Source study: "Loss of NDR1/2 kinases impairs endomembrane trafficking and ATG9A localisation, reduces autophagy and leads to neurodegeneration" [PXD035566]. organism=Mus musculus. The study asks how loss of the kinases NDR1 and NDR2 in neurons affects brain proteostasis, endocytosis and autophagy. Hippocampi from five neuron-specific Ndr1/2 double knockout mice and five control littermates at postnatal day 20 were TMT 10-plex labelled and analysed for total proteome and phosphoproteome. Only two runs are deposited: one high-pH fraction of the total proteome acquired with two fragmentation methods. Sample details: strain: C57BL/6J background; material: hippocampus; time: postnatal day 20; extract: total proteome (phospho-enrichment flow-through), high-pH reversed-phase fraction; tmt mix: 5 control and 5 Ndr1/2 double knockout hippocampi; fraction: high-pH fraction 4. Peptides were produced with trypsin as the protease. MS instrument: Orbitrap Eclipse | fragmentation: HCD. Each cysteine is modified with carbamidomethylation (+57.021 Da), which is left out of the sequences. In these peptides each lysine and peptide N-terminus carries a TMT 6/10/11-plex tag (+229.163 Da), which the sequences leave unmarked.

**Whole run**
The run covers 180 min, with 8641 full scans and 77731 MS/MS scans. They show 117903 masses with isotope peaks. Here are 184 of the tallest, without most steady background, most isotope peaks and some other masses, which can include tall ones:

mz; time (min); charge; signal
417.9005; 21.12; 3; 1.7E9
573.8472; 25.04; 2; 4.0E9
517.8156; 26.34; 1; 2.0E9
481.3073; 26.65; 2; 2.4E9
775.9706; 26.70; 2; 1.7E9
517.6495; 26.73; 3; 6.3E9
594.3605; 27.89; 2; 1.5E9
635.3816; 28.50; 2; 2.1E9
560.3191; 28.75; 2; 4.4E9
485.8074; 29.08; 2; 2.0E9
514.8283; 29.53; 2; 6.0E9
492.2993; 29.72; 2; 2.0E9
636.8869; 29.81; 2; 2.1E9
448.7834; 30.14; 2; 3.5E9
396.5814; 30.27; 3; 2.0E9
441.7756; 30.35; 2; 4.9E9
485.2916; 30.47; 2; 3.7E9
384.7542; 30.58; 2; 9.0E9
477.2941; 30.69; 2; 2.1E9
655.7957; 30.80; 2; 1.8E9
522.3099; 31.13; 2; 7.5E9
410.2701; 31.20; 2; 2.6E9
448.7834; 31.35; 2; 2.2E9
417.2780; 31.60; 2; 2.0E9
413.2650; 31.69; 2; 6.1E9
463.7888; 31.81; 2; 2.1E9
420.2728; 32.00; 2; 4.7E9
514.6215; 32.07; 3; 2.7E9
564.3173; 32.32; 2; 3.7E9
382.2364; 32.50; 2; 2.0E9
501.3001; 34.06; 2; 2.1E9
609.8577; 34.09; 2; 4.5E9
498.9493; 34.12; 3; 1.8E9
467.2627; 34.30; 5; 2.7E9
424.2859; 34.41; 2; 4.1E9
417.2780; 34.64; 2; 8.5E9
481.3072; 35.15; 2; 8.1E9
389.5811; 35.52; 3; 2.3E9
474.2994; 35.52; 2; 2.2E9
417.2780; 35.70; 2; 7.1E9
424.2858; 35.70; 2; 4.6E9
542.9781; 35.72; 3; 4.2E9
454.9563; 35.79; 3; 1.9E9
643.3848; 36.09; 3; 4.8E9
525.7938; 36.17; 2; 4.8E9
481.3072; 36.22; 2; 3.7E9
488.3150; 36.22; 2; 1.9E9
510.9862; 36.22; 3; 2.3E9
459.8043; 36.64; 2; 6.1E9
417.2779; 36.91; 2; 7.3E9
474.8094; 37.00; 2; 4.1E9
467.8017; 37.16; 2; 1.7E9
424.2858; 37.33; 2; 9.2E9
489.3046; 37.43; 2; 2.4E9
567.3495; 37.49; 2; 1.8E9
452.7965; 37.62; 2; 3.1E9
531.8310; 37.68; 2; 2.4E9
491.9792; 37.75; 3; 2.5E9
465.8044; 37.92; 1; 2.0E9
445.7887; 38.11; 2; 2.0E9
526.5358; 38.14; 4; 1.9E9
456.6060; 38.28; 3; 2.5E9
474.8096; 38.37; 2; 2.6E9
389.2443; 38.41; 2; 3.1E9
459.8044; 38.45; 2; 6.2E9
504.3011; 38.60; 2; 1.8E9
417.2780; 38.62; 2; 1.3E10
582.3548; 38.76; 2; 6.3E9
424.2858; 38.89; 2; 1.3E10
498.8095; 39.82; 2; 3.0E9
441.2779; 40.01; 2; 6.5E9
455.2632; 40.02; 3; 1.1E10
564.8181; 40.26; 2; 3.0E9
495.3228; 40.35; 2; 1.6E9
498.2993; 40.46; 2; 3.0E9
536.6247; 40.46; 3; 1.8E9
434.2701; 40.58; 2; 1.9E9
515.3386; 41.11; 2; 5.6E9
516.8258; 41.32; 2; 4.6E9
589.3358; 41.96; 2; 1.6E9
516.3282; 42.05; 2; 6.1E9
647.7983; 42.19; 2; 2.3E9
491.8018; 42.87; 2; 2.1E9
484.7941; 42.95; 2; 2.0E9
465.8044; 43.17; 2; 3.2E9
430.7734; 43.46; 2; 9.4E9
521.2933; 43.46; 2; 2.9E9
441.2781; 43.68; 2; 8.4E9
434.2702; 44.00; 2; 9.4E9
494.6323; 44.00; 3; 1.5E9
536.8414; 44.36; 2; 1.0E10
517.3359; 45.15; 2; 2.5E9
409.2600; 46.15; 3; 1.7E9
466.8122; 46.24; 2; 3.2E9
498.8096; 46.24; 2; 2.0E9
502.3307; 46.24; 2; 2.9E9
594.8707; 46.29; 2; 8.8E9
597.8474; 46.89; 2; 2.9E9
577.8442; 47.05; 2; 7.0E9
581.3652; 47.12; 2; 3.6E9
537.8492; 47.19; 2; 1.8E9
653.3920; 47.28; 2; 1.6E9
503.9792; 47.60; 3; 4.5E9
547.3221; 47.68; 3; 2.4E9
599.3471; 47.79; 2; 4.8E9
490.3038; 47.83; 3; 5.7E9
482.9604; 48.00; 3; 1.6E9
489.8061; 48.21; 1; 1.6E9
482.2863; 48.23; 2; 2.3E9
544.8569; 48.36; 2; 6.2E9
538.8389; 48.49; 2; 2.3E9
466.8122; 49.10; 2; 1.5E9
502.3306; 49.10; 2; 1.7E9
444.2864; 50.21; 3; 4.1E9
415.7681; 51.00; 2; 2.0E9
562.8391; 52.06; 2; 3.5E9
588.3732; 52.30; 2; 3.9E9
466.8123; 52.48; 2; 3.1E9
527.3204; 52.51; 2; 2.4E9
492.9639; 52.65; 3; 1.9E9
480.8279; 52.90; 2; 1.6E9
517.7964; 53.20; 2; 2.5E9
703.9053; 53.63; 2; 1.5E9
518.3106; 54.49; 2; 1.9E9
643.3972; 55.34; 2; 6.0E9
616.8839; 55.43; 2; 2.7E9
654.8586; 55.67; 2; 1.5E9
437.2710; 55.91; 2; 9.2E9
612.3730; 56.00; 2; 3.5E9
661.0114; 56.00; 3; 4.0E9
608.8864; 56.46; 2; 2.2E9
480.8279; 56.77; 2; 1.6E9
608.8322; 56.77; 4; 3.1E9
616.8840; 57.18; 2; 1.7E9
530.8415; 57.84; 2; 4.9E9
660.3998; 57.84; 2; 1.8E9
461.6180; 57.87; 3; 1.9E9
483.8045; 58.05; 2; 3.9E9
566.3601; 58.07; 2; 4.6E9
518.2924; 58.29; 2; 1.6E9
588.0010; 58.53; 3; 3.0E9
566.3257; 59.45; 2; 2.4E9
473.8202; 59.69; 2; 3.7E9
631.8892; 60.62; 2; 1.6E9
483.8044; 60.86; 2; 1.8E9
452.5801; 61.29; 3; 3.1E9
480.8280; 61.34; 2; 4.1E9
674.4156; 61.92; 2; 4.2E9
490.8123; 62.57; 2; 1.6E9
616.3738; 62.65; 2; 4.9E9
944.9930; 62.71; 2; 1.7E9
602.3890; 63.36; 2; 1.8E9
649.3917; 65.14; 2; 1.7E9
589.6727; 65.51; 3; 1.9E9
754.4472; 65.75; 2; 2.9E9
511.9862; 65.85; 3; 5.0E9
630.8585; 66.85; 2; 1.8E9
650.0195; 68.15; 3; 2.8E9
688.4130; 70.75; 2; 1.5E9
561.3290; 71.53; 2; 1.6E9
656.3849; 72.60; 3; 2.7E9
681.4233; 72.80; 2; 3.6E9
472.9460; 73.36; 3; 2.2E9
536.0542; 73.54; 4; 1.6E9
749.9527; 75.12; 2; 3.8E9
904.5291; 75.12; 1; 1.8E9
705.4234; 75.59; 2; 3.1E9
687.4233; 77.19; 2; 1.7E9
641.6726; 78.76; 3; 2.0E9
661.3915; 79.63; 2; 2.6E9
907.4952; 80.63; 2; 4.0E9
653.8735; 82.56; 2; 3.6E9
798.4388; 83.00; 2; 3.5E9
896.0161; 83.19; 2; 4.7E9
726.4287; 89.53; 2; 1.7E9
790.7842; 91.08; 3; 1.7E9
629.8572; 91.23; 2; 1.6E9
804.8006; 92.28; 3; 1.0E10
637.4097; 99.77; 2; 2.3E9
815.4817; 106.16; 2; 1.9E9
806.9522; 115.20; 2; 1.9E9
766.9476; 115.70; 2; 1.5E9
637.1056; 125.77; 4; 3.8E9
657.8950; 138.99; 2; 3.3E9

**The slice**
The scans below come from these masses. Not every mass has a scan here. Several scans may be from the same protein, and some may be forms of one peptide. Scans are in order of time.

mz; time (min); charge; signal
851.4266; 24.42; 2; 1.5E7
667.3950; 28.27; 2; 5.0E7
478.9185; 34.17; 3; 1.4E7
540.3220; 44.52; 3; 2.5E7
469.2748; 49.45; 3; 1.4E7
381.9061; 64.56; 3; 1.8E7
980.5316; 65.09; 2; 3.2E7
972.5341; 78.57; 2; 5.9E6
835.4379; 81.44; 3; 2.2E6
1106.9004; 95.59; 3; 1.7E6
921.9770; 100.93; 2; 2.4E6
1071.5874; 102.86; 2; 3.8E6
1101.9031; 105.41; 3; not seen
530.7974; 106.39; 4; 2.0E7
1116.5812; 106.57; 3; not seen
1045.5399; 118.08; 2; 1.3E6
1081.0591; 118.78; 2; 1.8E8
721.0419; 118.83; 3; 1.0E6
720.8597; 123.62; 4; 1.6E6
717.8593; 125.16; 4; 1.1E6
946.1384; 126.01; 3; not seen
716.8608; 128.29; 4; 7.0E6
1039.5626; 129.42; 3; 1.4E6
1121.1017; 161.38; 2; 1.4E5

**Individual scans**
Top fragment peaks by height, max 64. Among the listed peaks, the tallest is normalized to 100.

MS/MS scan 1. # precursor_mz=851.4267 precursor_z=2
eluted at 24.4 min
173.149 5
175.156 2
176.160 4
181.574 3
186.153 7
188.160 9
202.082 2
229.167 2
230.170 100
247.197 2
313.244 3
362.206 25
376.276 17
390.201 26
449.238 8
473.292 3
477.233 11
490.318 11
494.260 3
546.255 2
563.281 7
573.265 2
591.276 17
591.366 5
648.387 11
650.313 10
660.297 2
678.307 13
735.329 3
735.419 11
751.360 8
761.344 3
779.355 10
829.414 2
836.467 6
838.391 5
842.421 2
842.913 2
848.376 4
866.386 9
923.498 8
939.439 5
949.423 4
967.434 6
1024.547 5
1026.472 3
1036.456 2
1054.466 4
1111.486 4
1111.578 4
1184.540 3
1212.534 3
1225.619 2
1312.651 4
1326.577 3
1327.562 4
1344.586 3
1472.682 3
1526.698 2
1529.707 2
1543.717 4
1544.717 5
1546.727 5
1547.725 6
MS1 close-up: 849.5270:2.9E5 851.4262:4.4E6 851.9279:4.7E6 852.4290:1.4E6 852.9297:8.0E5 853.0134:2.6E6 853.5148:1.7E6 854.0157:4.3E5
Matched peaks: 376.276 -> y1 | 490.318 -> y2 | 591.366 -> y3 | 648.387 -> y4 | 735.419 -> y5 | 836.467 -> y6 | 923.498 -> y7 | 1024.547 -> y8 | 1111.578 -> y9 | 1225.619 -> y10 | 1312.651 -> y11 | 390.201 -> b1 | 477.233 -> b2 | 591.276 -> b3 | 678.307 -> b4 | 779.355 -> b5 | 866.386 -> b6 | 967.434 -> b7 | 1054.466 -> b8 | 1111.486 -> b9 | 1212.534 -> b10 | 1326.577 -> b11 | 473.292 -> y2-NH3 | 573.265 -> b3-H2O | 660.297 -> b4-H2O | 761.344 -> b5-H2O | 848.376 -> b6-H2O | 949.423 -> b7-H2O | 1036.456 -> b8-H2O | 362.206 -> a1 | 449.238 -> a2 | 563.281 -> a3 | 650.313 -> a4 | 751.360 -> a5 | 838.391 -> a6 | 939.439 -> a7 | 1026.472 -> a8 | 1184.540 -> a10 | 842.421 -> parent-H2O²⁺ | 842.913 -> parent-NH3²⁺ | 202.082 -> int(SN) | 230.170 -> whole tag
Hits:
1. CSNSTSTSGTNK [confident]
Protein: P2Y purinoceptor 12 (P2ry12, Q9CPV9)

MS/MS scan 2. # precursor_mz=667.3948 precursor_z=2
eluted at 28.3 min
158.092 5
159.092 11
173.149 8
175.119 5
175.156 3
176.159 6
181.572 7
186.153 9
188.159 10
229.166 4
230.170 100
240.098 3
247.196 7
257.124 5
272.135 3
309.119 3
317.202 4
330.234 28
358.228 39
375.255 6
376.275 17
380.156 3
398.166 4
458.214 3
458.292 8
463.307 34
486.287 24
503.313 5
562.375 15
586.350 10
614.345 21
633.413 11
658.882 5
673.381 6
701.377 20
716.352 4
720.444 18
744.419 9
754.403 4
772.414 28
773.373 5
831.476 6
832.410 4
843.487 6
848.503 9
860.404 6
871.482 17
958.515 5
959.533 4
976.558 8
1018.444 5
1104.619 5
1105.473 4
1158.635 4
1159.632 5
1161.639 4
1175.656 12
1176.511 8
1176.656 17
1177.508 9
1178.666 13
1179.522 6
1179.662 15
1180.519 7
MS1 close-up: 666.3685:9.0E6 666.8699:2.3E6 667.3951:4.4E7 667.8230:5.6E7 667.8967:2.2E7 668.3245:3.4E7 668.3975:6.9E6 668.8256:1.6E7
Matched peaks: 376.275 -> y1 | 463.307 -> y2 | 562.375 -> y3 | 633.413 -> y4 | 720.444 -> y5 | 848.503 -> y6 | 976.558 -> y7 | 358.228 -> b1 | 486.287 -> b2 | 614.345 -> b3 | 701.377 -> b4 | 772.414 -> b5 | 871.482 -> b6 | 958.515 -> b7 | 831.476 -> y6-NH3 | 959.533 -> y7-NH3 | 754.403 -> b5-H2O | 330.234 -> a1 | 458.292 -> a2 | 586.350 -> a3 | 673.381 -> a4 | 744.419 -> a5 | 843.487 -> a6 | 658.882 -> parent-NH3²⁺ | 257.124 -> int(QQ) | 230.170 -> whole tag
Hits:
1. QQQSAVSK [confident]
Protein: Syndetin (Vps50, Q8CI71)
Likely also present: SGGGGGGGGSWGGR (2+), giving 175.119 -> y1 | 716.352 -> b8 | 773.373 -> b9 | 860.404 -> b10 | 1018.444 -> y13

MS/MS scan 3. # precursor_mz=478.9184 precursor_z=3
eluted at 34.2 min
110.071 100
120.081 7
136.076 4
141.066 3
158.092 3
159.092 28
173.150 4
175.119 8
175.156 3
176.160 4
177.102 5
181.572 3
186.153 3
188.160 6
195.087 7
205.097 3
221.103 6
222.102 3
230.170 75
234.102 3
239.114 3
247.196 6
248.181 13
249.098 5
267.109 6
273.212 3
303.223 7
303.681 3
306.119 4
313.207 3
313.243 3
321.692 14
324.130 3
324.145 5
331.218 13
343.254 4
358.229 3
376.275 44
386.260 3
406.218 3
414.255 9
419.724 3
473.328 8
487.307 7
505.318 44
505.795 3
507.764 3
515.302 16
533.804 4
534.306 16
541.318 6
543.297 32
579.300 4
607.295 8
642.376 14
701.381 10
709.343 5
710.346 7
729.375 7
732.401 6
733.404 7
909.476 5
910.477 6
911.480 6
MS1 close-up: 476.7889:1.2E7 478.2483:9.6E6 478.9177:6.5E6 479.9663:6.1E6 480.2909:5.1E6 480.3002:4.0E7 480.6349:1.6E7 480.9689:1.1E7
Matched peaks: 376.275 -> y1 | 505.318 -> y2 | 642.376 -> y3 | 321.692 -> y3²⁺ | 331.218 -> b1 | 607.295 -> b3 | 487.307 -> y2-H2O | 406.218 -> y4-NH3²⁺ | 414.255 -> b2-CH4SO | 543.297 -> b3-CH4SO | 729.375 -> b4-CH4SO | 303.223 -> a1 | 579.300 -> a3 | 239.114 -> int(HE-CO) | 249.098 -> int(HE-H2O) | 267.109 -> int(HE) | 324.145 -> int(WH) | 110.071 -> imm H | 159.092 -> imm W | 230.170 -> whole tag
Hits:
1. TM[Oxidation]EWHEK [fairly confident]
Protein: Syndetin (Vps50, Q8CI71)

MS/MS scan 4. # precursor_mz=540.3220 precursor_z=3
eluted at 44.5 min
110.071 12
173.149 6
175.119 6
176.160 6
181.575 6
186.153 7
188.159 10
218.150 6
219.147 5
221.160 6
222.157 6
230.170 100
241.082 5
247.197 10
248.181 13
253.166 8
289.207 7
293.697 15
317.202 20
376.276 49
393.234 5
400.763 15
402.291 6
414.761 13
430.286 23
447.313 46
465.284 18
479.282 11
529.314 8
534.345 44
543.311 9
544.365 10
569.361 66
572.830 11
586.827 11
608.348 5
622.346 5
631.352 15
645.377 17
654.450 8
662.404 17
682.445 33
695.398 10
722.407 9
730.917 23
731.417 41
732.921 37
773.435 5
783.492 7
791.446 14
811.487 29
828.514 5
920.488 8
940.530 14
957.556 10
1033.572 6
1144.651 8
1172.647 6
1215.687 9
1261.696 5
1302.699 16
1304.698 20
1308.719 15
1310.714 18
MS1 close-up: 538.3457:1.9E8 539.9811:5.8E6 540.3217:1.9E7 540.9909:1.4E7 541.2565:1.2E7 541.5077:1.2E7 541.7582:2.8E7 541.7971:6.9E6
Matched peaks: 376.276 -> y1 | 447.313 -> y2 | 534.345 -> y3 | 662.404 -> y4 | 791.446 -> y5 | 920.488 -> y6 | 1033.572 -> y7 | 317.202 -> b1 | 430.286 -> b2 | 293.697 -> b3²⁺ | 828.514 -> b5 | 414.761 -> b5²⁺ | 957.556 -> b6 | 479.282 -> b6²⁺ | 543.311 -> b7²⁺ | 1172.647 -> b8 | 586.827 -> b8²⁺ | 622.346 -> b9²⁺ | 645.377 -> y4-NH3 | 773.435 -> y5-H2O | 569.361 -> b3-NH3 | 682.445 -> b4-NH3 | 811.487 -> b5-NH3 | 940.530 -> b6-NH3 | 289.207 -> a1 | 402.291 -> a2 | 1144.651 -> a8 | 230.170 -> whole tag
Hits:
1. SLRLEEQSAK [confident]
Protein: Zinc finger ZZ-type and EF-hand domain-containing protein 1 (Zzef1, Q5SSH7)

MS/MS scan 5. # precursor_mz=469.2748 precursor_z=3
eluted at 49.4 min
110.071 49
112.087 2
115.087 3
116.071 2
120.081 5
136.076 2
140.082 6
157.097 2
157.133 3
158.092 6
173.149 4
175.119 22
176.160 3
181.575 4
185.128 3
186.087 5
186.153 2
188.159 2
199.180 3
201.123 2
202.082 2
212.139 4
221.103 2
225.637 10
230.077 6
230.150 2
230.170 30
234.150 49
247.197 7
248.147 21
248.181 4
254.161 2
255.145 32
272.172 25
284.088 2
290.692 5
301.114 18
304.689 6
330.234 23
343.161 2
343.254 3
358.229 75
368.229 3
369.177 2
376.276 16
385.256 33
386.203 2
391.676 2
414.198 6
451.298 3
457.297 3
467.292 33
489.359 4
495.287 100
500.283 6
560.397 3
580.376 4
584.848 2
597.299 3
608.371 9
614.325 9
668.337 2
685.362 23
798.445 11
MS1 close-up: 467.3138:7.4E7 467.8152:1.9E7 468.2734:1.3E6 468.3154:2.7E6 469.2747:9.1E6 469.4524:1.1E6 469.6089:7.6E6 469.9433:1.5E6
Matched peaks: 175.119 -> y1 | 272.172 -> y2 | 385.256 -> y3 | 500.283 -> y4 | 614.325 -> y5 | 685.362 -> y6 | 798.445 -> y7 | 358.229 -> b1 | 495.287 -> b2 | 248.147 -> b2²⁺ | 608.371 -> b3 | 304.689 -> b3²⁺ | 158.092 -> y1-NH3 | 254.161 -> y2-H2O | 255.145 -> y2-NH3 | 368.229 -> y3-NH3 | 597.299 -> y5-NH3 | 668.337 -> y6-NH3 | 330.234 -> a1 | 467.292 -> a2 | 580.376 -> a3 | 157.133 -> int(LA-CO) | 185.128 -> int(LA) | 186.087 -> int(AN) | 202.082 -> int(ND-CO) | 230.077 -> int(ND) | 301.114 -> int(AND) | 343.161 -> int(NDI) | 414.198 -> int(LAND) | 110.071 -> imm H | 112.087 -> imm R-NH3 | 230.170 -> whole tag
Hits:
1. QHLLANDIPR [confident]
Protein: Ras-related protein Rab-33B (Rab33b, O35963)

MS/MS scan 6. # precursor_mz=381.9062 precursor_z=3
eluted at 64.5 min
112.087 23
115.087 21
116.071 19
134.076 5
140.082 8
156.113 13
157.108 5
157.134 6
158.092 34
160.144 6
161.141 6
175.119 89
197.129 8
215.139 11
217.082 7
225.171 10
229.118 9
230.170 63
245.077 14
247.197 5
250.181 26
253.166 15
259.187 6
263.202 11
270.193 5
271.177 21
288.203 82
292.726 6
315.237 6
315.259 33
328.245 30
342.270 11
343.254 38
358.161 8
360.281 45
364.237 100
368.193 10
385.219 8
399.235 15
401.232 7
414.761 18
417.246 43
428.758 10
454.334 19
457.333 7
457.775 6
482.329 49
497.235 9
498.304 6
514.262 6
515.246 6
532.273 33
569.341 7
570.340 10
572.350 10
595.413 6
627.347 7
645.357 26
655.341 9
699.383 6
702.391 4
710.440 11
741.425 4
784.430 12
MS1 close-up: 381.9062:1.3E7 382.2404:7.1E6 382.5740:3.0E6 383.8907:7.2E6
Matched peaks: 175.119 -> y1 | 288.203 -> y2 | 417.246 -> y3 | 532.273 -> y4 | 645.357 -> y5 | 401.232 -> y6²⁺ | 343.254 -> b1 | 250.181 -> b2²⁺ | 364.237 -> b4²⁺ | 428.758 -> b5²⁺ | 157.108 -> y1-H2O | 158.092 -> y1-NH3 | 270.193 -> y2-H2O | 271.177 -> y2-NH3 | 399.235 -> y3-H2O | 514.262 -> y4-H2O | 515.246 -> y4-NH3 | 627.347 -> y5-H2O | 784.430 -> y6-NH3 | 482.329 -> b2-NH3 | 595.413 -> b3-NH3 | 710.440 -> b4-NH3 | 315.259 -> a1 | 217.082 -> int(DE-CO) | 229.118 -> int(LD) | 245.077 -> int(DE) | 358.161 -> int(LDE) | 385.219 -> int(RLD) | 112.087 -> imm R-NH3 | 230.170 -> whole tag
Hits:
1. IRLDELR [confident]
Protein: Syndetin (Vps50, Q8CI71)

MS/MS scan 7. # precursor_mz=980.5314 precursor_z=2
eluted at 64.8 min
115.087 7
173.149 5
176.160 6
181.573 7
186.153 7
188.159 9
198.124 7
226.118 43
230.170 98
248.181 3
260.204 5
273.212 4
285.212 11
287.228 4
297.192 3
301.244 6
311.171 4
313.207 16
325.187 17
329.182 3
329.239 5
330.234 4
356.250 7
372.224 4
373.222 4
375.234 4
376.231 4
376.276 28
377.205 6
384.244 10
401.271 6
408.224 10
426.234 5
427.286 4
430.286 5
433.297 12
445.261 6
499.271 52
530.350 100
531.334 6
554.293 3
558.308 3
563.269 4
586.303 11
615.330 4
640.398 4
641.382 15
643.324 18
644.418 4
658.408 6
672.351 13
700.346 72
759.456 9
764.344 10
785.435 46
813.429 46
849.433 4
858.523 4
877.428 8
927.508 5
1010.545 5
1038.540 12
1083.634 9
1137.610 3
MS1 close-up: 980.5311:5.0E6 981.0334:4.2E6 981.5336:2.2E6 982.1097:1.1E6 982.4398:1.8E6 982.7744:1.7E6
Matched peaks: 376.276 -> y1 | 433.297 -> y2 | 530.350 -> y3 | 658.408 -> y4 | 759.456 -> y5 | 858.523 -> y6 | 1083.634 -> y8 | 377.205 -> b1 | 563.269 -> b3 | 764.344 -> b6 | 877.428 -> b7 | 640.398 -> y4-H2O | 641.382 -> y4-NH3 | 384.244 -> b2-CH4SO | 499.271 -> b3-CH4SO | 586.303 -> b4-CH4SO | 643.324 -> b5-CH4SO | 700.346 -> b6-CH4SO | 813.429 -> b7-CH4SO | 1038.540 -> b9-CH4SO | 1137.610 -> b10-CH4SO | 849.433 -> a7 | 311.171 -> int(QVT-H2O) | 325.187 -> int(PQV) | 329.182 -> int(QVT) | 426.234 -> int(PQVT) | 554.293 -> int(PQVTQ) | 230.170 -> whole tag
Hits:
1. M[Oxidation]ADSGGLPQVTQPGK [confident]
Protein: Protein NDRG4 (Ndrg4, Q8BTG7)

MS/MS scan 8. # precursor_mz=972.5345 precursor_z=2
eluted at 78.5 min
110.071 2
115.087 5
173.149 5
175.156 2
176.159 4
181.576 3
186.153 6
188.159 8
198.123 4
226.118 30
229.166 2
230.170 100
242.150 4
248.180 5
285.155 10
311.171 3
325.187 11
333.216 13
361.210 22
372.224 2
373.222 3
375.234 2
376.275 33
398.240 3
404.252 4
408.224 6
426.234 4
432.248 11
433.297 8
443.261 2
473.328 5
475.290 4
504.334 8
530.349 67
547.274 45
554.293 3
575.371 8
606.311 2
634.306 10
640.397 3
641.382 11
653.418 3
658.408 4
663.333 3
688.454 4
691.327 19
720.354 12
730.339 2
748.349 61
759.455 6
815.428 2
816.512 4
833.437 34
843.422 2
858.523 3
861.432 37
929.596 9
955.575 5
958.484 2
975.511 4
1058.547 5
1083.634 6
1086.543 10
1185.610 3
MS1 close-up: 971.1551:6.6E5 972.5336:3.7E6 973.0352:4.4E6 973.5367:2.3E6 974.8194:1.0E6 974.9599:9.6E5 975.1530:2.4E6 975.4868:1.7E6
Relative to scan 7, this peptide measures about 15.99 Da lighter. The peaks in common include scan 7's y1, y2, y3, y4, y5, y6 and y8. Moved by the same mass: scan 7's b1 to 361.210, b3 to 547.274, b6 to 748.349, b7 to 861.432.
Matched peaks: 376.275 -> y1 | 433.297 -> y2 | 530.349 -> y3 | 658.408 -> y4 | 759.455 -> y5 | 858.523 -> y6 | 1083.634 -> y8 | 361.210 -> b1 | 432.248 -> b2 | 547.274 -> b3 | 634.306 -> b4 | 691.327 -> b5 | 748.349 -> b6 | 861.432 -> b7 | 958.484 -> b8 | 1086.543 -> b9 | 1185.610 -> b10 | 640.397 -> y4-H2O | 641.382 -> y4-NH3 | 730.339 -> b6-H2O | 843.422 -> b7-H2O | 333.216 -> a1 | 404.252 -> a2 | 606.311 -> a4 | 663.333 -> a5 | 720.354 -> a6 | 833.437 -> a7 | 1058.547 -> a9 | 198.123 -> int(PQ-CO) | 226.118 -> int(PQ) | 325.187 -> int(PQV) | 426.234 -> int(PQVT) | 554.293 -> int(PQVTQ) | 230.170 -> whole tag
Hits:
1. MADSGGLPQVTQPGK [confident]
Protein: Protein NDRG4 (Ndrg4, Q8BTG7)

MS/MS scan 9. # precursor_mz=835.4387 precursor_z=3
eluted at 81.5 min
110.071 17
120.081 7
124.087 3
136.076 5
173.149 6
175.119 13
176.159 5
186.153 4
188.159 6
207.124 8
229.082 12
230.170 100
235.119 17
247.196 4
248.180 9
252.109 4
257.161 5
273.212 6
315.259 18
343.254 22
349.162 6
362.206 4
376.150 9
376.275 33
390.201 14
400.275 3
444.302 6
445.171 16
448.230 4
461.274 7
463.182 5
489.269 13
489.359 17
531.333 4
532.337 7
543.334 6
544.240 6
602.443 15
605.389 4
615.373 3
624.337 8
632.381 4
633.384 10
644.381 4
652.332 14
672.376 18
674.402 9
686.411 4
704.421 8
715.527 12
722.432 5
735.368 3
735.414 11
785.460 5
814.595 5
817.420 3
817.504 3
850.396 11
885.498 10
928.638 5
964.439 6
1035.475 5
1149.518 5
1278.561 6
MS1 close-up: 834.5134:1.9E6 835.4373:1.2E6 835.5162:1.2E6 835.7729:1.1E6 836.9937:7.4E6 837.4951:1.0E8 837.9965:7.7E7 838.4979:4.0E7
Matched peaks: 376.275 -> y1 | 489.359 -> y2 | 602.443 -> y3 | 715.527 -> y4 | 814.595 -> y5 | 928.638 -> y6 | 390.201 -> b1 | 489.269 -> b2 | 652.332 -> b3 | 735.368 -> b4-CH4SO | 850.396 -> b5-CH4SO | 964.439 -> b6-CH4SO | 1035.475 -> b7-CH4SO | 1149.518 -> b8-CH4SO | 1278.561 -> b9-CH4SO | 362.206 -> a1 | 461.274 -> a2 | 624.337 -> a3 | 349.162 -> int(PHN) | 448.230 -> int(PHNV) | 674.402 -> int(PHNVII) | 110.071 -> imm H | 136.076 -> imm Y | 230.170 -> whole tag
Hits:
1. CVYM[Oxidation]DNANEPHNVIILK [confident]
Protein: Zinc finger ZZ-type and EF-hand domain-containing protein 1 (Zzef1, Q5SSH7)

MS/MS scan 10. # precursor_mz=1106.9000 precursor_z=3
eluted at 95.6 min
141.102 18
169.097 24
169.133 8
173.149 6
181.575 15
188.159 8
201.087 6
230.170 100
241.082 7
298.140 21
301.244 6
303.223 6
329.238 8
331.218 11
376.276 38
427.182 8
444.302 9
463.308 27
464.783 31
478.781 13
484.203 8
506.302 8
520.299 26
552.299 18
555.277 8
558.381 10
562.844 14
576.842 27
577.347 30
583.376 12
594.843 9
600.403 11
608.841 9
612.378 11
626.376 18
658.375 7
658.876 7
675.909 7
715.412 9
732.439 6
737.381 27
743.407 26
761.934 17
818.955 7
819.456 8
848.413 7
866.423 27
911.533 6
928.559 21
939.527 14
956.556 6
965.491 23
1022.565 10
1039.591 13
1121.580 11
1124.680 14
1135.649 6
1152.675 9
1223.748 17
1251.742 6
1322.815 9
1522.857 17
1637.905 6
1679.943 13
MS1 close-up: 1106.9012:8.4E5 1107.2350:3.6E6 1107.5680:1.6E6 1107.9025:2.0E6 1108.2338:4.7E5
Matched peaks: 376.276 -> y1 | 463.308 -> y2 | 577.347 -> y3 | 737.381 -> y4 | 866.423 -> y5 | 965.491 -> y6 | 1121.580 -> y8 | 331.218 -> b1 | 444.302 -> b2 | 600.403 -> b3 | 956.556 -> b6 | 478.781 -> b6²⁺ | 552.299 -> b7²⁺ | 608.841 -> b8²⁺ | 658.375 -> b9²⁺ | 848.413 -> y5-H2O | 583.376 -> b3-NH3 | 743.407 -> b4-NH3 | 939.527 -> b6-NH3 | 1039.591 -> b7-CH4SO | 1152.675 -> b8-CH4SO | 1251.742 -> b9-CH4SO | 1522.857 -> b12-CH4SO | 303.223 -> a1 | 928.559 -> a6 | 298.140 -> int(PAE) | 427.182 -> int(PAEE) | 484.203 -> int(PAEEG) | 230.170 -> whole tag | 658.876 -> b9²⁺ iso1
Hits:
1. TLRCPVM[Oxidation]LVVGDNAPAEEGVVECNSK [confident]
Protein: Protein NDRG4 (Ndrg4, Q8BTG7)

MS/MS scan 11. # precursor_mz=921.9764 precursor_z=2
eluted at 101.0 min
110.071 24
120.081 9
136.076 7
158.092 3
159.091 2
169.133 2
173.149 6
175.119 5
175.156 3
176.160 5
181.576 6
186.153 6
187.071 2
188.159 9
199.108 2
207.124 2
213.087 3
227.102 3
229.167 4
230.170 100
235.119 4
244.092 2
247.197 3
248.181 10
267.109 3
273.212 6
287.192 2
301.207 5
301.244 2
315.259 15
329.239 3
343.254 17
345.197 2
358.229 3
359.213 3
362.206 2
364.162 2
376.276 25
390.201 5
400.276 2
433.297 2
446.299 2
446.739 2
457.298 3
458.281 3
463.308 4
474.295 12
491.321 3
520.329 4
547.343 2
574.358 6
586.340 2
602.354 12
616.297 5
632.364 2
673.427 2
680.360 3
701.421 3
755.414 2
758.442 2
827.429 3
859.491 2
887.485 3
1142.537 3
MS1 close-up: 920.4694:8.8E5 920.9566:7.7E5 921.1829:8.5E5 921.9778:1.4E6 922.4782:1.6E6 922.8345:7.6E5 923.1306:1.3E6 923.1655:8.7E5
Matched peaks: 376.276 -> y1 | 463.308 -> y2 | 520.329 -> y3 | 680.360 -> y4 | 827.429 -> y5 | 1142.537 -> y8 | 343.254 -> b1 | 474.295 -> b2 | 602.354 -> b3 | 701.421 -> b4 | 758.442 -> b5 | 887.485 -> b6 | 315.259 -> a1 | 446.299 -> a2 | 574.358 -> a3 | 673.427 -> a4 | 859.491 -> a6 | 120.081 -> imm F | 230.170 -> whole tag
Hits:
1. LMQVGEEFCGSK [confident]
Protein: Syndetin (Vps50, Q8CI71)

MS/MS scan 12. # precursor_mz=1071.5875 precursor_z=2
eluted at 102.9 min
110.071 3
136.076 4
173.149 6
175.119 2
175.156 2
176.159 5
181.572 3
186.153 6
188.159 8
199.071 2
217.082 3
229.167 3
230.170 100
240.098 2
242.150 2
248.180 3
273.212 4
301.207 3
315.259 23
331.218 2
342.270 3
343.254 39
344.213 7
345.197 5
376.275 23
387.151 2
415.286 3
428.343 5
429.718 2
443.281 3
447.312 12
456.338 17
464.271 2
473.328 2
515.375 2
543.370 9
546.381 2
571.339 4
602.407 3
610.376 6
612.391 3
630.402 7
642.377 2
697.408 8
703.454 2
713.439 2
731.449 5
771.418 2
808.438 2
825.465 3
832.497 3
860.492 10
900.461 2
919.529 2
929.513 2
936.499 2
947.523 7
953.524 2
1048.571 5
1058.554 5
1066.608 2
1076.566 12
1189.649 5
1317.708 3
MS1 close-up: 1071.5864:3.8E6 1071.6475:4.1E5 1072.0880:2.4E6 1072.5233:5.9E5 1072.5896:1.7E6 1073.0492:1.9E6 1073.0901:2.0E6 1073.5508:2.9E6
Matched peaks: 376.275 -> y1 | 447.312 -> y2 | 610.376 -> y3 | 697.408 -> y4 | 825.465 -> y5 | 953.524 -> y6 | 1066.608 -> y7 | 900.461 -> y14²⁺ | 343.254 -> b1 | 456.338 -> b2 | 543.370 -> b3 | 630.402 -> b4 | 731.449 -> b5 | 860.492 -> b6 | 947.523 -> b7 | 1076.566 -> b8 | 1189.649 -> b9 | 1317.708 -> b10 | 808.438 -> y5-NH3 | 936.499 -> y6-NH3 | 612.391 -> b4-H2O | 713.439 -> b5-H2O | 929.513 -> b7-H2O | 1058.554 -> b8-H2O | 315.259 -> a1 | 428.343 -> a2 | 515.375 -> a3 | 602.407 -> a4 | 703.454 -> a5 | 832.497 -> a6 | 919.529 -> a7 | 1048.571 -> a8 | 199.071 -> int(ES-H2O) | 217.082 -> int(ES) | 242.150 -> int(LQ) | 136.076 -> imm Y | 230.170 -> whole tag
Hits:
1. LISSTESELQQSYAK [confident]
Protein: Zinc finger ZZ-type and EF-hand domain-containing protein 1 (Zzef1, Q5SSH7)

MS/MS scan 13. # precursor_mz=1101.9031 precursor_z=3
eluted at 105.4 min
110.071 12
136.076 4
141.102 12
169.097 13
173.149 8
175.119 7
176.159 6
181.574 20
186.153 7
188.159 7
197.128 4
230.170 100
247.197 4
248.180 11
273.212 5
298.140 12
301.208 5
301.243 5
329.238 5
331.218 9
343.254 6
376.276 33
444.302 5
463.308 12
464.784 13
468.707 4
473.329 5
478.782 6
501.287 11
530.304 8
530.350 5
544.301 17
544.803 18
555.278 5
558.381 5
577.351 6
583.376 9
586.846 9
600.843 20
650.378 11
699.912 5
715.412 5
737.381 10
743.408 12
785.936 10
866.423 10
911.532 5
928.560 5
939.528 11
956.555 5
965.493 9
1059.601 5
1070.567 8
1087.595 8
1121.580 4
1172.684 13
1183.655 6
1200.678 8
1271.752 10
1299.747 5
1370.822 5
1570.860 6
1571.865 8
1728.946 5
Matched peaks: 376.276 -> y1 | 463.308 -> y2 | 577.351 -> y3 | 737.381 -> y4 | 866.423 -> y5 | 965.493 -> y6 | 1121.580 -> y8 | 331.218 -> b1 | 444.302 -> b2 | 956.555 -> b6 | 478.782 -> b6²⁺ | 1087.595 -> b7 | 544.301 -> b7²⁺ | 1200.678 -> b8 | 600.843 -> b8²⁺ | 1299.747 -> b9 | 650.378 -> b9²⁺ | 699.912 -> b10²⁺ | 1570.860 -> b12 | 785.936 -> b12²⁺ | 583.376 -> b3-NH3 | 743.408 -> b4-NH3 | 939.528 -> b6-NH3 | 1070.567 -> b7-NH3 | 1183.655 -> b8-NH3 | 928.560 -> a6 | 1059.601 -> a7 | 1172.684 -> a8 | 1271.752 -> a9 | 298.140 -> int(PAE) | 230.170 -> whole tag | 544.803 -> b7²⁺ iso1 | 1571.865 -> b12 iso1
Hits:
1. TLRCPVMLVVGDNAPAEEGVVECNSK as its M+1 isotope [confident]
Protein: Protein NDRG4 (Ndrg4, Q8BTG7)

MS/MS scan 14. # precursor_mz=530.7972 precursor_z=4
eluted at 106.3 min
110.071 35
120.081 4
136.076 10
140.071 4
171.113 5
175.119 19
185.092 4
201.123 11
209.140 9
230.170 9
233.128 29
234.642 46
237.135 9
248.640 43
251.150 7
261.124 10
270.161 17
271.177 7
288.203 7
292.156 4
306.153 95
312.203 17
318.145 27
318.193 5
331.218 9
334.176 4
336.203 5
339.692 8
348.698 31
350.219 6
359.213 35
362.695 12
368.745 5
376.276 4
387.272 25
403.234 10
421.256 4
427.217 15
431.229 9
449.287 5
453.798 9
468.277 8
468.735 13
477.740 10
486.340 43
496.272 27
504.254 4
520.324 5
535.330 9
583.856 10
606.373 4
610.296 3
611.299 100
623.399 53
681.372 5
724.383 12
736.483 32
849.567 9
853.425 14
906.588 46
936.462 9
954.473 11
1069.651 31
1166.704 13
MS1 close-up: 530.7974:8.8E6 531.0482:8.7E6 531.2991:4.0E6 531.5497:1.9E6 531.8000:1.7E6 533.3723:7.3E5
Matched peaks: 175.119 -> y1 | 288.203 -> y2 | 387.272 -> y3 | 486.340 -> y4 | 623.399 -> y5 | 312.203 -> y5²⁺ | 736.483 -> y6 | 368.745 -> y6²⁺ | 849.567 -> y7 | 906.588 -> y8 | 453.798 -> y8²⁺ | 1069.651 -> y9 | 535.330 -> y9²⁺ | 1166.704 -> y10 | 583.856 -> y10²⁺ | 359.213 -> b1 | 496.272 -> b2 | 248.640 -> b2²⁺ | 611.299 -> b3 | 306.153 -> b3²⁺ | 724.383 -> b4 | 362.695 -> b4²⁺ | 853.425 -> b5 | 427.217 -> b5²⁺ | 954.473 -> b6 | 477.740 -> b6²⁺ | 271.177 -> y2-NH3 | 606.373 -> y5-NH3 | 936.462 -> b6-H2O | 468.735 -> b6-H2O²⁺ | 331.218 -> a1 | 468.277 -> a2 | 171.113 -> int(GL) | 209.140 -> int(HV-CO) | 233.128 -> int(PY-CO) | 237.135 -> int(HV) | 251.150 -> int(LH) | 261.124 -> int(PY) | 318.145 -> int(PYG) | 334.176 -> int(YGL) | 336.203 -> int(HVV) | 350.219 -> int(LHV) | 421.256 -> int(GLLH) | 431.229 -> int(PYGL) | 449.287 -> int(LHVV) | 681.372 -> int(PYGLLH) | 110.071 -> imm H | 136.076 -> imm Y | 230.170 -> whole tag
Hits:
1. EHDIETPYGLLHVVIR [confident]
Protein: Protein NDRG4 (Ndrg4, Q8BTG7)

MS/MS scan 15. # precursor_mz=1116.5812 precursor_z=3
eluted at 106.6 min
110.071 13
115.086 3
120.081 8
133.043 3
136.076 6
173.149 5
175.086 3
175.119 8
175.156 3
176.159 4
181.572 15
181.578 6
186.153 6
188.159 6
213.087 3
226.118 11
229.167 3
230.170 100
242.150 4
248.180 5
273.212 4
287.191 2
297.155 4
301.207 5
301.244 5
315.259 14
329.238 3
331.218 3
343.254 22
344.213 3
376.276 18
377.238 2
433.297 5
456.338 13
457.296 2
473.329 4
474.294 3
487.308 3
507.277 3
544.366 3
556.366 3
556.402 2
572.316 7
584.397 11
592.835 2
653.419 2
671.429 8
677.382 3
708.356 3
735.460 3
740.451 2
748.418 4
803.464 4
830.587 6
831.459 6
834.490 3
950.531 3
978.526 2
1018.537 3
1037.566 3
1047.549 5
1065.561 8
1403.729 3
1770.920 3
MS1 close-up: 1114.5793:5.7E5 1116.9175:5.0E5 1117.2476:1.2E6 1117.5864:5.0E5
Matched peaks: 175.119 -> y1 | 572.316 -> y5 | 1403.729 -> y10 | 1770.920 -> y14 | 343.254 -> b1 | 456.338 -> b2 | 584.397 -> b3 | 671.429 -> b4 | 831.459 -> b5 | 978.526 -> b6 | 1065.561 -> b7 | 653.419 -> b4-H2O | 1047.549 -> b7-H2O | 315.259 -> a1 | 556.402 -> a3 | 803.464 -> a5 | 950.531 -> a6 | 1037.566 -> a7 | 297.155 -> int(PQA) | 556.366 -> int(KPT) | 120.081 -> imm F | 133.043 -> imm C(cam) | 230.170 -> whole tag
Hits:
1. LLQSCFSVLQGDPQAASEEEKPTAQR [fairly confident]
Protein: Zinc finger ZZ-type and EF-hand domain-containing protein 1 (Zzef1, Q5SSH7)

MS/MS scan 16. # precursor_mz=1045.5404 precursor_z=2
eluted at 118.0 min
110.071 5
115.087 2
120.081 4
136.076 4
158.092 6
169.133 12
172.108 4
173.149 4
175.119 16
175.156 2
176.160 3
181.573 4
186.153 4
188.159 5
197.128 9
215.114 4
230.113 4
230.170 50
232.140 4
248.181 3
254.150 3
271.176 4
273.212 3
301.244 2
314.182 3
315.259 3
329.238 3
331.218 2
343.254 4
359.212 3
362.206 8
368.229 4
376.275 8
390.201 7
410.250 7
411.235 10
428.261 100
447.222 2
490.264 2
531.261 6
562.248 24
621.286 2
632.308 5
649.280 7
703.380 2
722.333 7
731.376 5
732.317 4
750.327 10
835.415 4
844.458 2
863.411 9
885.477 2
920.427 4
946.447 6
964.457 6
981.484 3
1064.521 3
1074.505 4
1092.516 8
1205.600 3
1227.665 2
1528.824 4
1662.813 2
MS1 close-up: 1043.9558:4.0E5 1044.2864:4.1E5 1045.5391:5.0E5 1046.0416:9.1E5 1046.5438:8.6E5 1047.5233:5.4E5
Matched peaks: 175.119 -> y1 | 232.140 -> y2 | 428.261 -> y4 | 885.477 -> y9 | 1227.665 -> y12 | 1528.824 -> y15 | 390.201 -> b1 | 447.222 -> b2 | 562.248 -> b3 | 649.280 -> b4 | 750.327 -> b5 | 863.411 -> b6 | 964.457 -> b7 | 1092.516 -> b8 | 1205.600 -> b9 | 1662.813 -> b14 | 158.092 -> y1-NH3 | 215.114 -> y2-NH3 | 314.182 -> y3-NH3 | 410.250 -> y4-H2O | 411.235 -> y4-NH3 | 732.317 -> b5-H2O | 946.447 -> b7-H2O | 1074.505 -> b8-H2O | 362.206 -> a1 | 621.286 -> a4 | 722.333 -> a5 | 835.415 -> a6 | 1064.521 -> a8 | 169.133 -> int(PV-CO) | 197.128 -> int(PV) | 230.113 -> int(TQ) | 254.150 -> int(PVG) | 230.170 -> whole tag
Hits:
1. CGDSTLTQITAGLDPVGR [confident]
Protein: Guanine nucleotide-binding protein G(I)/G(S)/G(T) subunit beta-2 (Gnb2, P62880)

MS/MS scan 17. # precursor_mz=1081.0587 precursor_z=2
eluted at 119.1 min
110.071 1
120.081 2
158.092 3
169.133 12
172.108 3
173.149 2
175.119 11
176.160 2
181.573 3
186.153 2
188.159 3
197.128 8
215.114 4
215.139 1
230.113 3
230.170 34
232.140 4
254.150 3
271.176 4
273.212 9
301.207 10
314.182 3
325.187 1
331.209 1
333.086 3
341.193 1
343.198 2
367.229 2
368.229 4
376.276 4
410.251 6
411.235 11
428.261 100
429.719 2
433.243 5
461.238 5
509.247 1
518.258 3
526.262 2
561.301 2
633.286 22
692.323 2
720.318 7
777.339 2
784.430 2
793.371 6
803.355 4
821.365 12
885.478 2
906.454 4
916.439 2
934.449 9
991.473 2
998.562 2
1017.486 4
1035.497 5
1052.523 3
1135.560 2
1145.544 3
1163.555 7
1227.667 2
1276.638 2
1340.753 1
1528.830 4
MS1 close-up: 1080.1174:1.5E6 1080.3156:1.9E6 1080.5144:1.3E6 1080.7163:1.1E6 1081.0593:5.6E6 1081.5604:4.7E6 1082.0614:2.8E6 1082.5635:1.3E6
Against scan 16, the neutral mass is about 71.04 Da heavier. Recurring here: scan 16's y1, y2, y4, y9, y12 and y15. Moved by the same mass: that scan's b1 to 461.238 (b2 here), b2 to 518.258 (b3 here), b3 to 633.286 (b4 here), b4 to 720.318 (b5 here), b5 to 821.365 (b6 here).
Matched peaks: 175.119 -> y1 | 232.140 -> y2 | 331.209 -> y3 | 428.261 -> y4 | 784.430 -> y8 | 885.478 -> y9 | 998.562 -> y10 | 1227.667 -> y12 | 1340.753 -> y13 | 1528.830 -> y15 | 301.207 -> b1 | 461.238 -> b2 | 518.258 -> b3 | 633.286 -> b4 | 720.318 -> b5 | 821.365 -> b6 | 934.449 -> b7 | 1035.497 -> b8 | 1163.555 -> b9 | 1276.638 -> b10 | 158.092 -> y1-NH3 | 215.114 -> y2-NH3 | 314.182 -> y3-NH3 | 410.251 -> y4-H2O | 411.235 -> y4-NH3 | 526.262 -> y5-NH3 | 803.355 -> b6-H2O | 916.439 -> b7-H2O | 1017.486 -> b8-H2O | 1145.544 -> b9-H2O | 273.212 -> a1 | 433.243 -> a2 | 692.323 -> a5 | 793.371 -> a6 | 906.454 -> a7 | 1135.560 -> a9 | 169.133 -> int(PV-CO) | 197.128 -> int(PV) | 215.139 -> int(TL) | 230.113 -> int(TQ) | 254.150 -> int(PVG) | 325.187 -> int(LTQ-H2O) | 333.086 -> int(CGD) | 343.198 -> int(LTQ) | 230.170 -> whole tag
Hits:
1. ACGDSTLTQITAGLDPVGR [confident]
Protein: Guanine nucleotide-binding protein G(I)/G(S)/G(T) subunit beta-2 (Gnb2, P62880)

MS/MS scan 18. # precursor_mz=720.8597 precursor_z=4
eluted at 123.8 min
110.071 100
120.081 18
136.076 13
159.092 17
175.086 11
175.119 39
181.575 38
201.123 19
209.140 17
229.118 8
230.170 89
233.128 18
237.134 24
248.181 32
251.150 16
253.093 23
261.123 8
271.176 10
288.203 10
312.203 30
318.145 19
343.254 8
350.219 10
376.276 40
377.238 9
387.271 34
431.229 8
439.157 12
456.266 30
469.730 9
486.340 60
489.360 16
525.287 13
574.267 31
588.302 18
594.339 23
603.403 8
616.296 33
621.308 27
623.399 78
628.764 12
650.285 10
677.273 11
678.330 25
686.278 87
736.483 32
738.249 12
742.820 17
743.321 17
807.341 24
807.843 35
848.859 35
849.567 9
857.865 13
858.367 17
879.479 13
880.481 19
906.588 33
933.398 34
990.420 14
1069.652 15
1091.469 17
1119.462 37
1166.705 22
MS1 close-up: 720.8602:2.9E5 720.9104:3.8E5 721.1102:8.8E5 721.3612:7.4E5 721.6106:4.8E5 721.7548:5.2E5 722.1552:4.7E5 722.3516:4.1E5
Compared with scan 14, this peptide measures about 760.25 Da heavier. Shared peaks include that scan's y4, y5, y5²⁺, y6, y7, y8, y9 and y10. Moved by the same mass, divided by the ion's charge: that scan's b1 to 1119.462 (b7 here), b2²⁺ to 628.764 (b8²⁺ here), b3²⁺ to 686.278 (b9²⁺ here), b4²⁺ to 742.820 (b10²⁺ here), b5²⁺ to 807.341 (b11²⁺ here).
Matched peaks: 175.119 -> y1 | 288.203 -> y2 | 387.271 -> y3 | 486.340 -> y4 | 623.399 -> y5 | 312.203 -> y5²⁺ | 736.483 -> y6 | 849.567 -> y7 | 906.588 -> y8 | 1069.652 -> y9 | 1166.705 -> y10 | 456.266 -> b2 | 616.296 -> b3 | 933.398 -> b5 | 990.420 -> b6 | 1119.462 -> b7 | 628.764 -> b8²⁺ | 686.278 -> b9²⁺ | 742.820 -> b10²⁺ | 807.341 -> b11²⁺ | 857.865 -> b12²⁺ | 271.176 -> y2-NH3 | 677.273 -> b9-H2O²⁺ | 848.859 -> b12-H2O²⁺ | 588.302 -> a3 | 1091.469 -> a7 | 201.123 -> int(DI-CO) | 209.140 -> int(HV-CO) | 229.118 -> int(DI) | 233.128 -> int(PY-CO) | 237.134 -> int(HV) | 251.150 -> int(LH) | 253.093 -> int(HD) | 261.123 -> int(PY) | 318.145 -> int(PYG) | 350.219 -> int(LHV) | 431.229 -> int(PYGL) | 439.157 -> int(DGEH) | 110.071 -> imm H | 136.076 -> imm Y | 159.092 -> imm W | 230.170 -> whole tag | 743.321 -> b10²⁺ iso1 | 807.843 -> b11²⁺ iso1 | 858.367 -> b12²⁺ iso1
Hits:
1. PECW[Oxidation]DGEHDIETPYGLLHVVIR [leaning]
Protein: Protein NDRG4 (Ndrg4, Q8BTG7), if the peptide is right

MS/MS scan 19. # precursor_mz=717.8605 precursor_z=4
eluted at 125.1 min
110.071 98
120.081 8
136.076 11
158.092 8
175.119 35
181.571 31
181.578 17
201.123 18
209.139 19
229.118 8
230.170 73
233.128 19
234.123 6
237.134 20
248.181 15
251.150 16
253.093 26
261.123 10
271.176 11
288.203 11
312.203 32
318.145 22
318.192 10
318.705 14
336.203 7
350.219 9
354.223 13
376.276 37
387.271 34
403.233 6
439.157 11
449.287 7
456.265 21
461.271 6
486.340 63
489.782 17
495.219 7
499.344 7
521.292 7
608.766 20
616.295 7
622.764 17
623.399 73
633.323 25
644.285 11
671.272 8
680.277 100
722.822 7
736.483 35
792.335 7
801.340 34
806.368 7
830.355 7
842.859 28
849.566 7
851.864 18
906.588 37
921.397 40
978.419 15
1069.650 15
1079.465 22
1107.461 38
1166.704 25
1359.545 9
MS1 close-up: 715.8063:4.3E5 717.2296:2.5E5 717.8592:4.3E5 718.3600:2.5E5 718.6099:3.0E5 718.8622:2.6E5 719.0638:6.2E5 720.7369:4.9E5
Relative to scan 14, this peptide measures about 748.25 Da heavier. The peaks in common include scan 14's y4, y5, y5²⁺, y6, y7, y8, y9 and y10. Shifted by that mass, divided by the ion's charge: that scan's b1 to 1107.461 (b7 here), b2²⁺ to 622.764 (b8²⁺ here), b3 to 1359.545 (b9 here), b3²⁺ to 680.277 (b9²⁺ here), b5²⁺ to 801.340 (b11²⁺ here).
Matched peaks: 175.119 -> y1 | 288.203 -> y2 | 387.271 -> y3 | 486.340 -> y4 | 623.399 -> y5 | 312.203 -> y5²⁺ | 736.483 -> y6 | 849.566 -> y7 | 906.588 -> y8 | 1069.650 -> y9 | 1166.704 -> y10 | 456.265 -> b2 | 616.295 -> b3 | 806.368 -> b4 | 921.397 -> b5 | 978.419 -> b6 | 1107.461 -> b7 | 622.764 -> b8²⁺ | 1359.545 -> b9 | 680.277 -> b9²⁺ | 801.340 -> b11²⁺ | 851.864 -> b12²⁺ | 158.092 -> y1-NH3 | 271.176 -> y2-NH3 | 671.272 -> b9-H2O²⁺ | 792.335 -> b11-H2O²⁺ | 842.859 -> b12-H2O²⁺ | 1079.465 -> a7 | 201.123 -> int(DI-CO) | 209.139 -> int(HV-CO) | 229.118 -> int(DI) | 233.128 -> int(PY-CO) | 237.134 -> int(HV) | 251.150 -> int(LH) | 253.093 -> int(HD) | 261.123 -> int(PY) | 318.145 -> int(PYG) | 336.203 -> int(HVV) | 350.219 -> int(LHV) | 439.157 -> int(DGEH) | 449.287 -> int(LHVV) | 495.219 -> int(EHDI) | 110.071 -> imm H | 136.076 -> imm Y | 230.170 -> whole tag
Hits:
1. PECW[Trp->Kynurenin]DGEHDIETPYGLLHVVIR [fairly confident]
Protein: Protein NDRG4 (Ndrg4, Q8BTG7)

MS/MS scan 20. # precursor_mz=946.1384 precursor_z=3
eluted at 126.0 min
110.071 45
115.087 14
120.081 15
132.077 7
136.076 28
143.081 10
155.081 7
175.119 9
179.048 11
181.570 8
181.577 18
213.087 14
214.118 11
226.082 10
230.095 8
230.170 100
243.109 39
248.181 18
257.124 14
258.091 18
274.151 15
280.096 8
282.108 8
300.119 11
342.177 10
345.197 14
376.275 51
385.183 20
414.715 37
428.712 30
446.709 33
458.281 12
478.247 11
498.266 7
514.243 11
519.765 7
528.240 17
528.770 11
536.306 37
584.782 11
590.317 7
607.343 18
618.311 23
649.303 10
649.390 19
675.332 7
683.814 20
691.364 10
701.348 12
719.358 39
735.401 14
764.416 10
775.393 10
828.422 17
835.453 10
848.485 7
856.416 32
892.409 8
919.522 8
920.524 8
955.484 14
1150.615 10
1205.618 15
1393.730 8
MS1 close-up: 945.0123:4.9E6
Matched peaks: 376.275 -> y1 | 536.306 -> y2 | 649.390 -> y3 | 764.416 -> y4 | 835.453 -> y5 | 1205.618 -> y8 | 345.197 -> b1 | 458.281 -> b2 | 618.311 -> b3 | 719.358 -> b4 | 856.416 -> b5 | 428.712 -> b5²⁺ | 955.484 -> b6 | 478.247 -> b6²⁺ | 528.770 -> b7²⁺ | 701.348 -> b4-H2O | 519.765 -> b7-H2O²⁺ | 590.317 -> a3 | 691.364 -> a4 | 828.422 -> a5 | 282.108 -> int(PDS-H2O) | 300.119 -> int(PDS) | 110.071 -> imm H | 136.076 -> imm Y | 230.170 -> whole tag
Hits:
1. DLCTHVTPDSYIPCLADLCK [confident]
Protein: Syndetin (Vps50, Q8CI71)

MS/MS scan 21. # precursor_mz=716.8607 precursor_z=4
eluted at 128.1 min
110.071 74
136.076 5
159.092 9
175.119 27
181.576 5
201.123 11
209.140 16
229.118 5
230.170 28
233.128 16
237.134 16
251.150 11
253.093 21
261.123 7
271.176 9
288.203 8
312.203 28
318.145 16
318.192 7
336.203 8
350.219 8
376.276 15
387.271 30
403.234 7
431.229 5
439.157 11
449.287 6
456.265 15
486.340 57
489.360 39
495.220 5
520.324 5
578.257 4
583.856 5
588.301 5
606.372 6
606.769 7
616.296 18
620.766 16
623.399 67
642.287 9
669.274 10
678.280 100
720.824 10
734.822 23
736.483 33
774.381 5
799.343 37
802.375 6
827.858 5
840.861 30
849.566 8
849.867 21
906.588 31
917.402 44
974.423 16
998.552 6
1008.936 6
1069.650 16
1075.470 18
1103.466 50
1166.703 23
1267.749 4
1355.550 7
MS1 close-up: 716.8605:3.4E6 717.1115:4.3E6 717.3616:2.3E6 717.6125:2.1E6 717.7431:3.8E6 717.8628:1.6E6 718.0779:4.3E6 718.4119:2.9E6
Against scan 19, this peptide measures about 4.00 Da lighter. Recurring here: that scan's y4, y5, y5²⁺, y6, y7, y8, y9 and y10. Moved by the same mass, divided by the ion's charge: scan 19's b4 to 802.375, b5 to 917.402, b6 to 974.423, b7 to 1103.466, b8²⁺ to 620.766.
Matched peaks: 175.119 -> y1 | 288.203 -> y2 | 387.271 -> y3 | 486.340 -> y4 | 623.399 -> y5 | 312.203 -> y5²⁺ | 736.483 -> y6 | 849.566 -> y7 | 906.588 -> y8 | 1069.650 -> y9 | 1166.703 -> y10 | 583.856 -> y10²⁺ | 1267.749 -> y11 | 456.265 -> b2 | 616.296 -> b3 | 802.375 -> b4 | 917.402 -> b5 | 974.423 -> b6 | 1103.466 -> b7 | 620.766 -> b8²⁺ | 1355.550 -> b9 | 678.280 -> b9²⁺ | 734.822 -> b10²⁺ | 799.343 -> b11²⁺ | 849.867 -> b12²⁺ | 271.176 -> y2-NH3 | 606.372 -> y5-NH3 | 669.274 -> b9-H2O²⁺ | 840.861 -> b12-H2O²⁺ | 588.301 -> a3 | 774.381 -> a4 | 1075.470 -> a7 | 201.123 -> int(DI-CO) | 209.140 -> int(HV-CO) | 229.118 -> int(DI) | 233.128 -> int(PY-CO) | 237.134 -> int(HV) | 251.150 -> int(LH) | 253.093 -> int(HD) | 261.123 -> int(PY) | 318.145 -> int(PYG) | 336.203 -> int(HVV) | 350.219 -> int(LHV) | 431.229 -> int(PYGL) | 439.157 -> int(DGEH) | 449.287 -> int(LHVV) | 495.220 -> int(EHDI) | 110.071 -> imm H | 136.076 -> imm Y | 159.092 -> imm W | 230.170 -> whole tag
Hits:
1. PECWDGEHDIETPYGLLHVVIR [confident]
Protein: Protein NDRG4 (Ndrg4, Q8BTG7)

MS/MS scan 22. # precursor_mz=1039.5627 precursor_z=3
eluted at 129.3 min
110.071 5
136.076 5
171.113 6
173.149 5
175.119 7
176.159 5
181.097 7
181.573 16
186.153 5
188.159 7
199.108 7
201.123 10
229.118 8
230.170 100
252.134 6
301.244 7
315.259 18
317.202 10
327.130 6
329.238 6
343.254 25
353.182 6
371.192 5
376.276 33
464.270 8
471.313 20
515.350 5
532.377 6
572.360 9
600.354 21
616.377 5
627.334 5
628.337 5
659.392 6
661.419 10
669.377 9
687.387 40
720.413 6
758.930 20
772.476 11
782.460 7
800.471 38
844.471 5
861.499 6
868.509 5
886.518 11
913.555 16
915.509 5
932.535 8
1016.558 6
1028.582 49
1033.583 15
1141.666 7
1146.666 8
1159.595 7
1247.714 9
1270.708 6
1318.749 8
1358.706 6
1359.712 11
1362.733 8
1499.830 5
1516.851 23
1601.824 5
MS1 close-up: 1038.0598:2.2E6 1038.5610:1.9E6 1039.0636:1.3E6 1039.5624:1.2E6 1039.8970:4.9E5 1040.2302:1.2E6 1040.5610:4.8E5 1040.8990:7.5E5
Matched peaks: 376.276 -> y1 | 532.377 -> y2 | 661.419 -> y3 | 861.499 -> y5 | 932.535 -> y6 | 1033.583 -> y7 | 1146.666 -> y8 | 1247.714 -> y9 | 1318.749 -> y10 | 1516.851 -> y12 | 758.930 -> y12²⁺ | 343.254 -> b1 | 471.313 -> b2 | 600.354 -> b3 | 687.387 -> b4 | 800.471 -> b5 | 913.555 -> b6 | 1028.582 -> b7 | 1141.666 -> b8 | 1270.708 -> b9 | 515.350 -> y2-NH3 | 844.471 -> y5-NH3 | 915.509 -> y6-NH3 | 1016.558 -> y7-NH3 | 1499.830 -> y12-NH3 | 669.377 -> b4-H2O | 782.460 -> b5-H2O | 315.259 -> a1 | 572.360 -> a3 | 659.392 -> a4 | 772.476 -> a5 | 171.113 -> int(PT-CO) | 181.097 -> int(PT-H2O) | 199.108 -> int(PT) | 201.123 -> int(SL) | 229.118 -> int(ID) | 371.192 -> int(PTAT) | 230.170 -> whole tag
Hits:
1. IQESLIDLEGSADPTATLTAAEERK [confident]
Protein: Syndetin (Vps50, Q8CI71)

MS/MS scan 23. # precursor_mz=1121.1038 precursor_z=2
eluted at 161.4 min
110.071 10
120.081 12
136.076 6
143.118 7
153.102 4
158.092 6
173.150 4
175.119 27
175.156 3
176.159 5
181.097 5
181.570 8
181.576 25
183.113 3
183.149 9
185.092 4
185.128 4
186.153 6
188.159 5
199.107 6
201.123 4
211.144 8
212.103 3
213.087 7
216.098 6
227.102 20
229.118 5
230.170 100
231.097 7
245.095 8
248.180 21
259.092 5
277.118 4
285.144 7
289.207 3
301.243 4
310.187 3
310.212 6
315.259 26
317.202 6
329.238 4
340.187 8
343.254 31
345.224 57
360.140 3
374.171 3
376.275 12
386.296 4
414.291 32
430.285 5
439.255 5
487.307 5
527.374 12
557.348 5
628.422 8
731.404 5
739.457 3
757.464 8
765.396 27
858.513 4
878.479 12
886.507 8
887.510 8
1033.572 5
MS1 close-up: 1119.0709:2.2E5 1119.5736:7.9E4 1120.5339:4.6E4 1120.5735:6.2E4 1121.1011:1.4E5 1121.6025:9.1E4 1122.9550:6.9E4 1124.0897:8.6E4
Matched peaks: 175.119 -> y1 | 345.224 -> y3 | 731.404 -> y7 | 343.254 -> b1 | 414.291 -> b2 | 527.374 -> b3 | 628.422 -> b4 | 757.464 -> b5 | 886.507 -> b6 | 1033.572 -> b7 | 158.092 -> y1-NH3 | 739.457 -> b5-H2O | 315.259 -> a1 | 386.296 -> a2 | 858.513 -> a6 | 360.140 -> int(TEE) | 120.081 -> imm F | 136.076 -> imm Y | 230.170 -> whole tag | 887.510 -> b6 iso1
Hits:
1. IALTEEFSQVYSLADGIR [confident]
Protein: Zinc finger ZZ-type and EF-hand domain-containing protein 1 (Zzef1, Q5SSH7)

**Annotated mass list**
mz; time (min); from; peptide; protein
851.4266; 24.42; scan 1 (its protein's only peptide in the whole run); CSNSTSTSGTNK; P2ry12 (rests on one peptide)
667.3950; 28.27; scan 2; QQQSAVSK; Vps50
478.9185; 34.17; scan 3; TM[Oxidation]EWHEK; Vps50
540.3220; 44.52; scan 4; SLRLEEQSAK; Zzef1
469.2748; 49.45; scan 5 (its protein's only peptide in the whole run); QHLLANDIPR; Rab33b (rests on one peptide)
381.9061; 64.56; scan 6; IRLDELR; Vps50
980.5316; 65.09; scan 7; M[Oxidation]ADSGGLPQVTQPGK; Ndrg4
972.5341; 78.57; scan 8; MADSGGLPQVTQPGK; Ndrg4
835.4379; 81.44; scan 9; CVYM[Oxidation]DNANEPHNVIILK; Zzef1
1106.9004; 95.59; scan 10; TLRCPVM[Oxidation]LVVGDNAPAEEGVVECNSK; Ndrg4
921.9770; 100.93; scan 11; LMQVGEEFCGSK; Vps50
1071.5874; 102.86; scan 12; LISSTESELQQSYAK; Zzef1
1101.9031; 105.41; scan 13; TLRCPVMLVVGDNAPAEEGVVECNSK as its M+1 isotope; Ndrg4
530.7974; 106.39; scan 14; EHDIETPYGLLHVVIR; Ndrg4
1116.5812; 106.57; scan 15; LLQSCFSVLQGDPQAASEEEKPTAQR; Zzef1
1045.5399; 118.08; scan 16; CGDSTLTQITAGLDPVGR; Gnb2
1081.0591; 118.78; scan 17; ACGDSTLTQITAGLDPVGR; Gnb2
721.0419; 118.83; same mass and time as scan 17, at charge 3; ACGDSTLTQITAGLDPVGR; Gnb2
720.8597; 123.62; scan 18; PECW[Oxidation]DGEHDIETPYGLLHVVIR (uncertain); Ndrg4, if the peptide is right
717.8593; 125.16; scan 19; PECW[Trp->Kynurenin]DGEHDIETPYGLLHVVIR; Ndrg4
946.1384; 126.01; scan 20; DLCTHVTPDSYIPCLADLCK; Vps50
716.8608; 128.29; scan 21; PECWDGEHDIETPYGLLHVVIR; Ndrg4
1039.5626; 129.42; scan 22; IQESLIDLEGSADPTATLTAAEERK; Vps50
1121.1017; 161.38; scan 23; IALTEEFSQVYSLADGIR; Zzef1

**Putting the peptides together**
- Scans 2, 3, 6, 11, 20 and 22: 6 peptides of Syndetin (Vps50, Q8CI71). These scans cover residues 95-102, 311-330, 342-348, 422-433, 455-461 and 679-703 of its 964 residues.
- Scans 4, 9, 12, 15 and 23: 5 peptides of Zinc finger ZZ-type and EF-hand domain-containing protein 1 (Zzef1, Q5SSH7). These scans cover residues 795-820, 1365-1382, 2224-2240, 2489-2498 and 2530-2544 of its 2924 residues.
- Scans 7, 8, 10, 13, 14, 19 and 21: 4 peptides of Protein NDRG4 (Ndrg4, Q8BTG7). These scans cover residues 2-23, 224-249 and 260-274 of its 352 residues. Scan 18 may belong here too.
- Scans 16 and 17: 2 peptides of Guanine nucleotide-binding protein G(I)/G(S)/G(T) subunit beta-2 (Gnb2, P62880). These scans cover residues 24-42 of its 340 residues.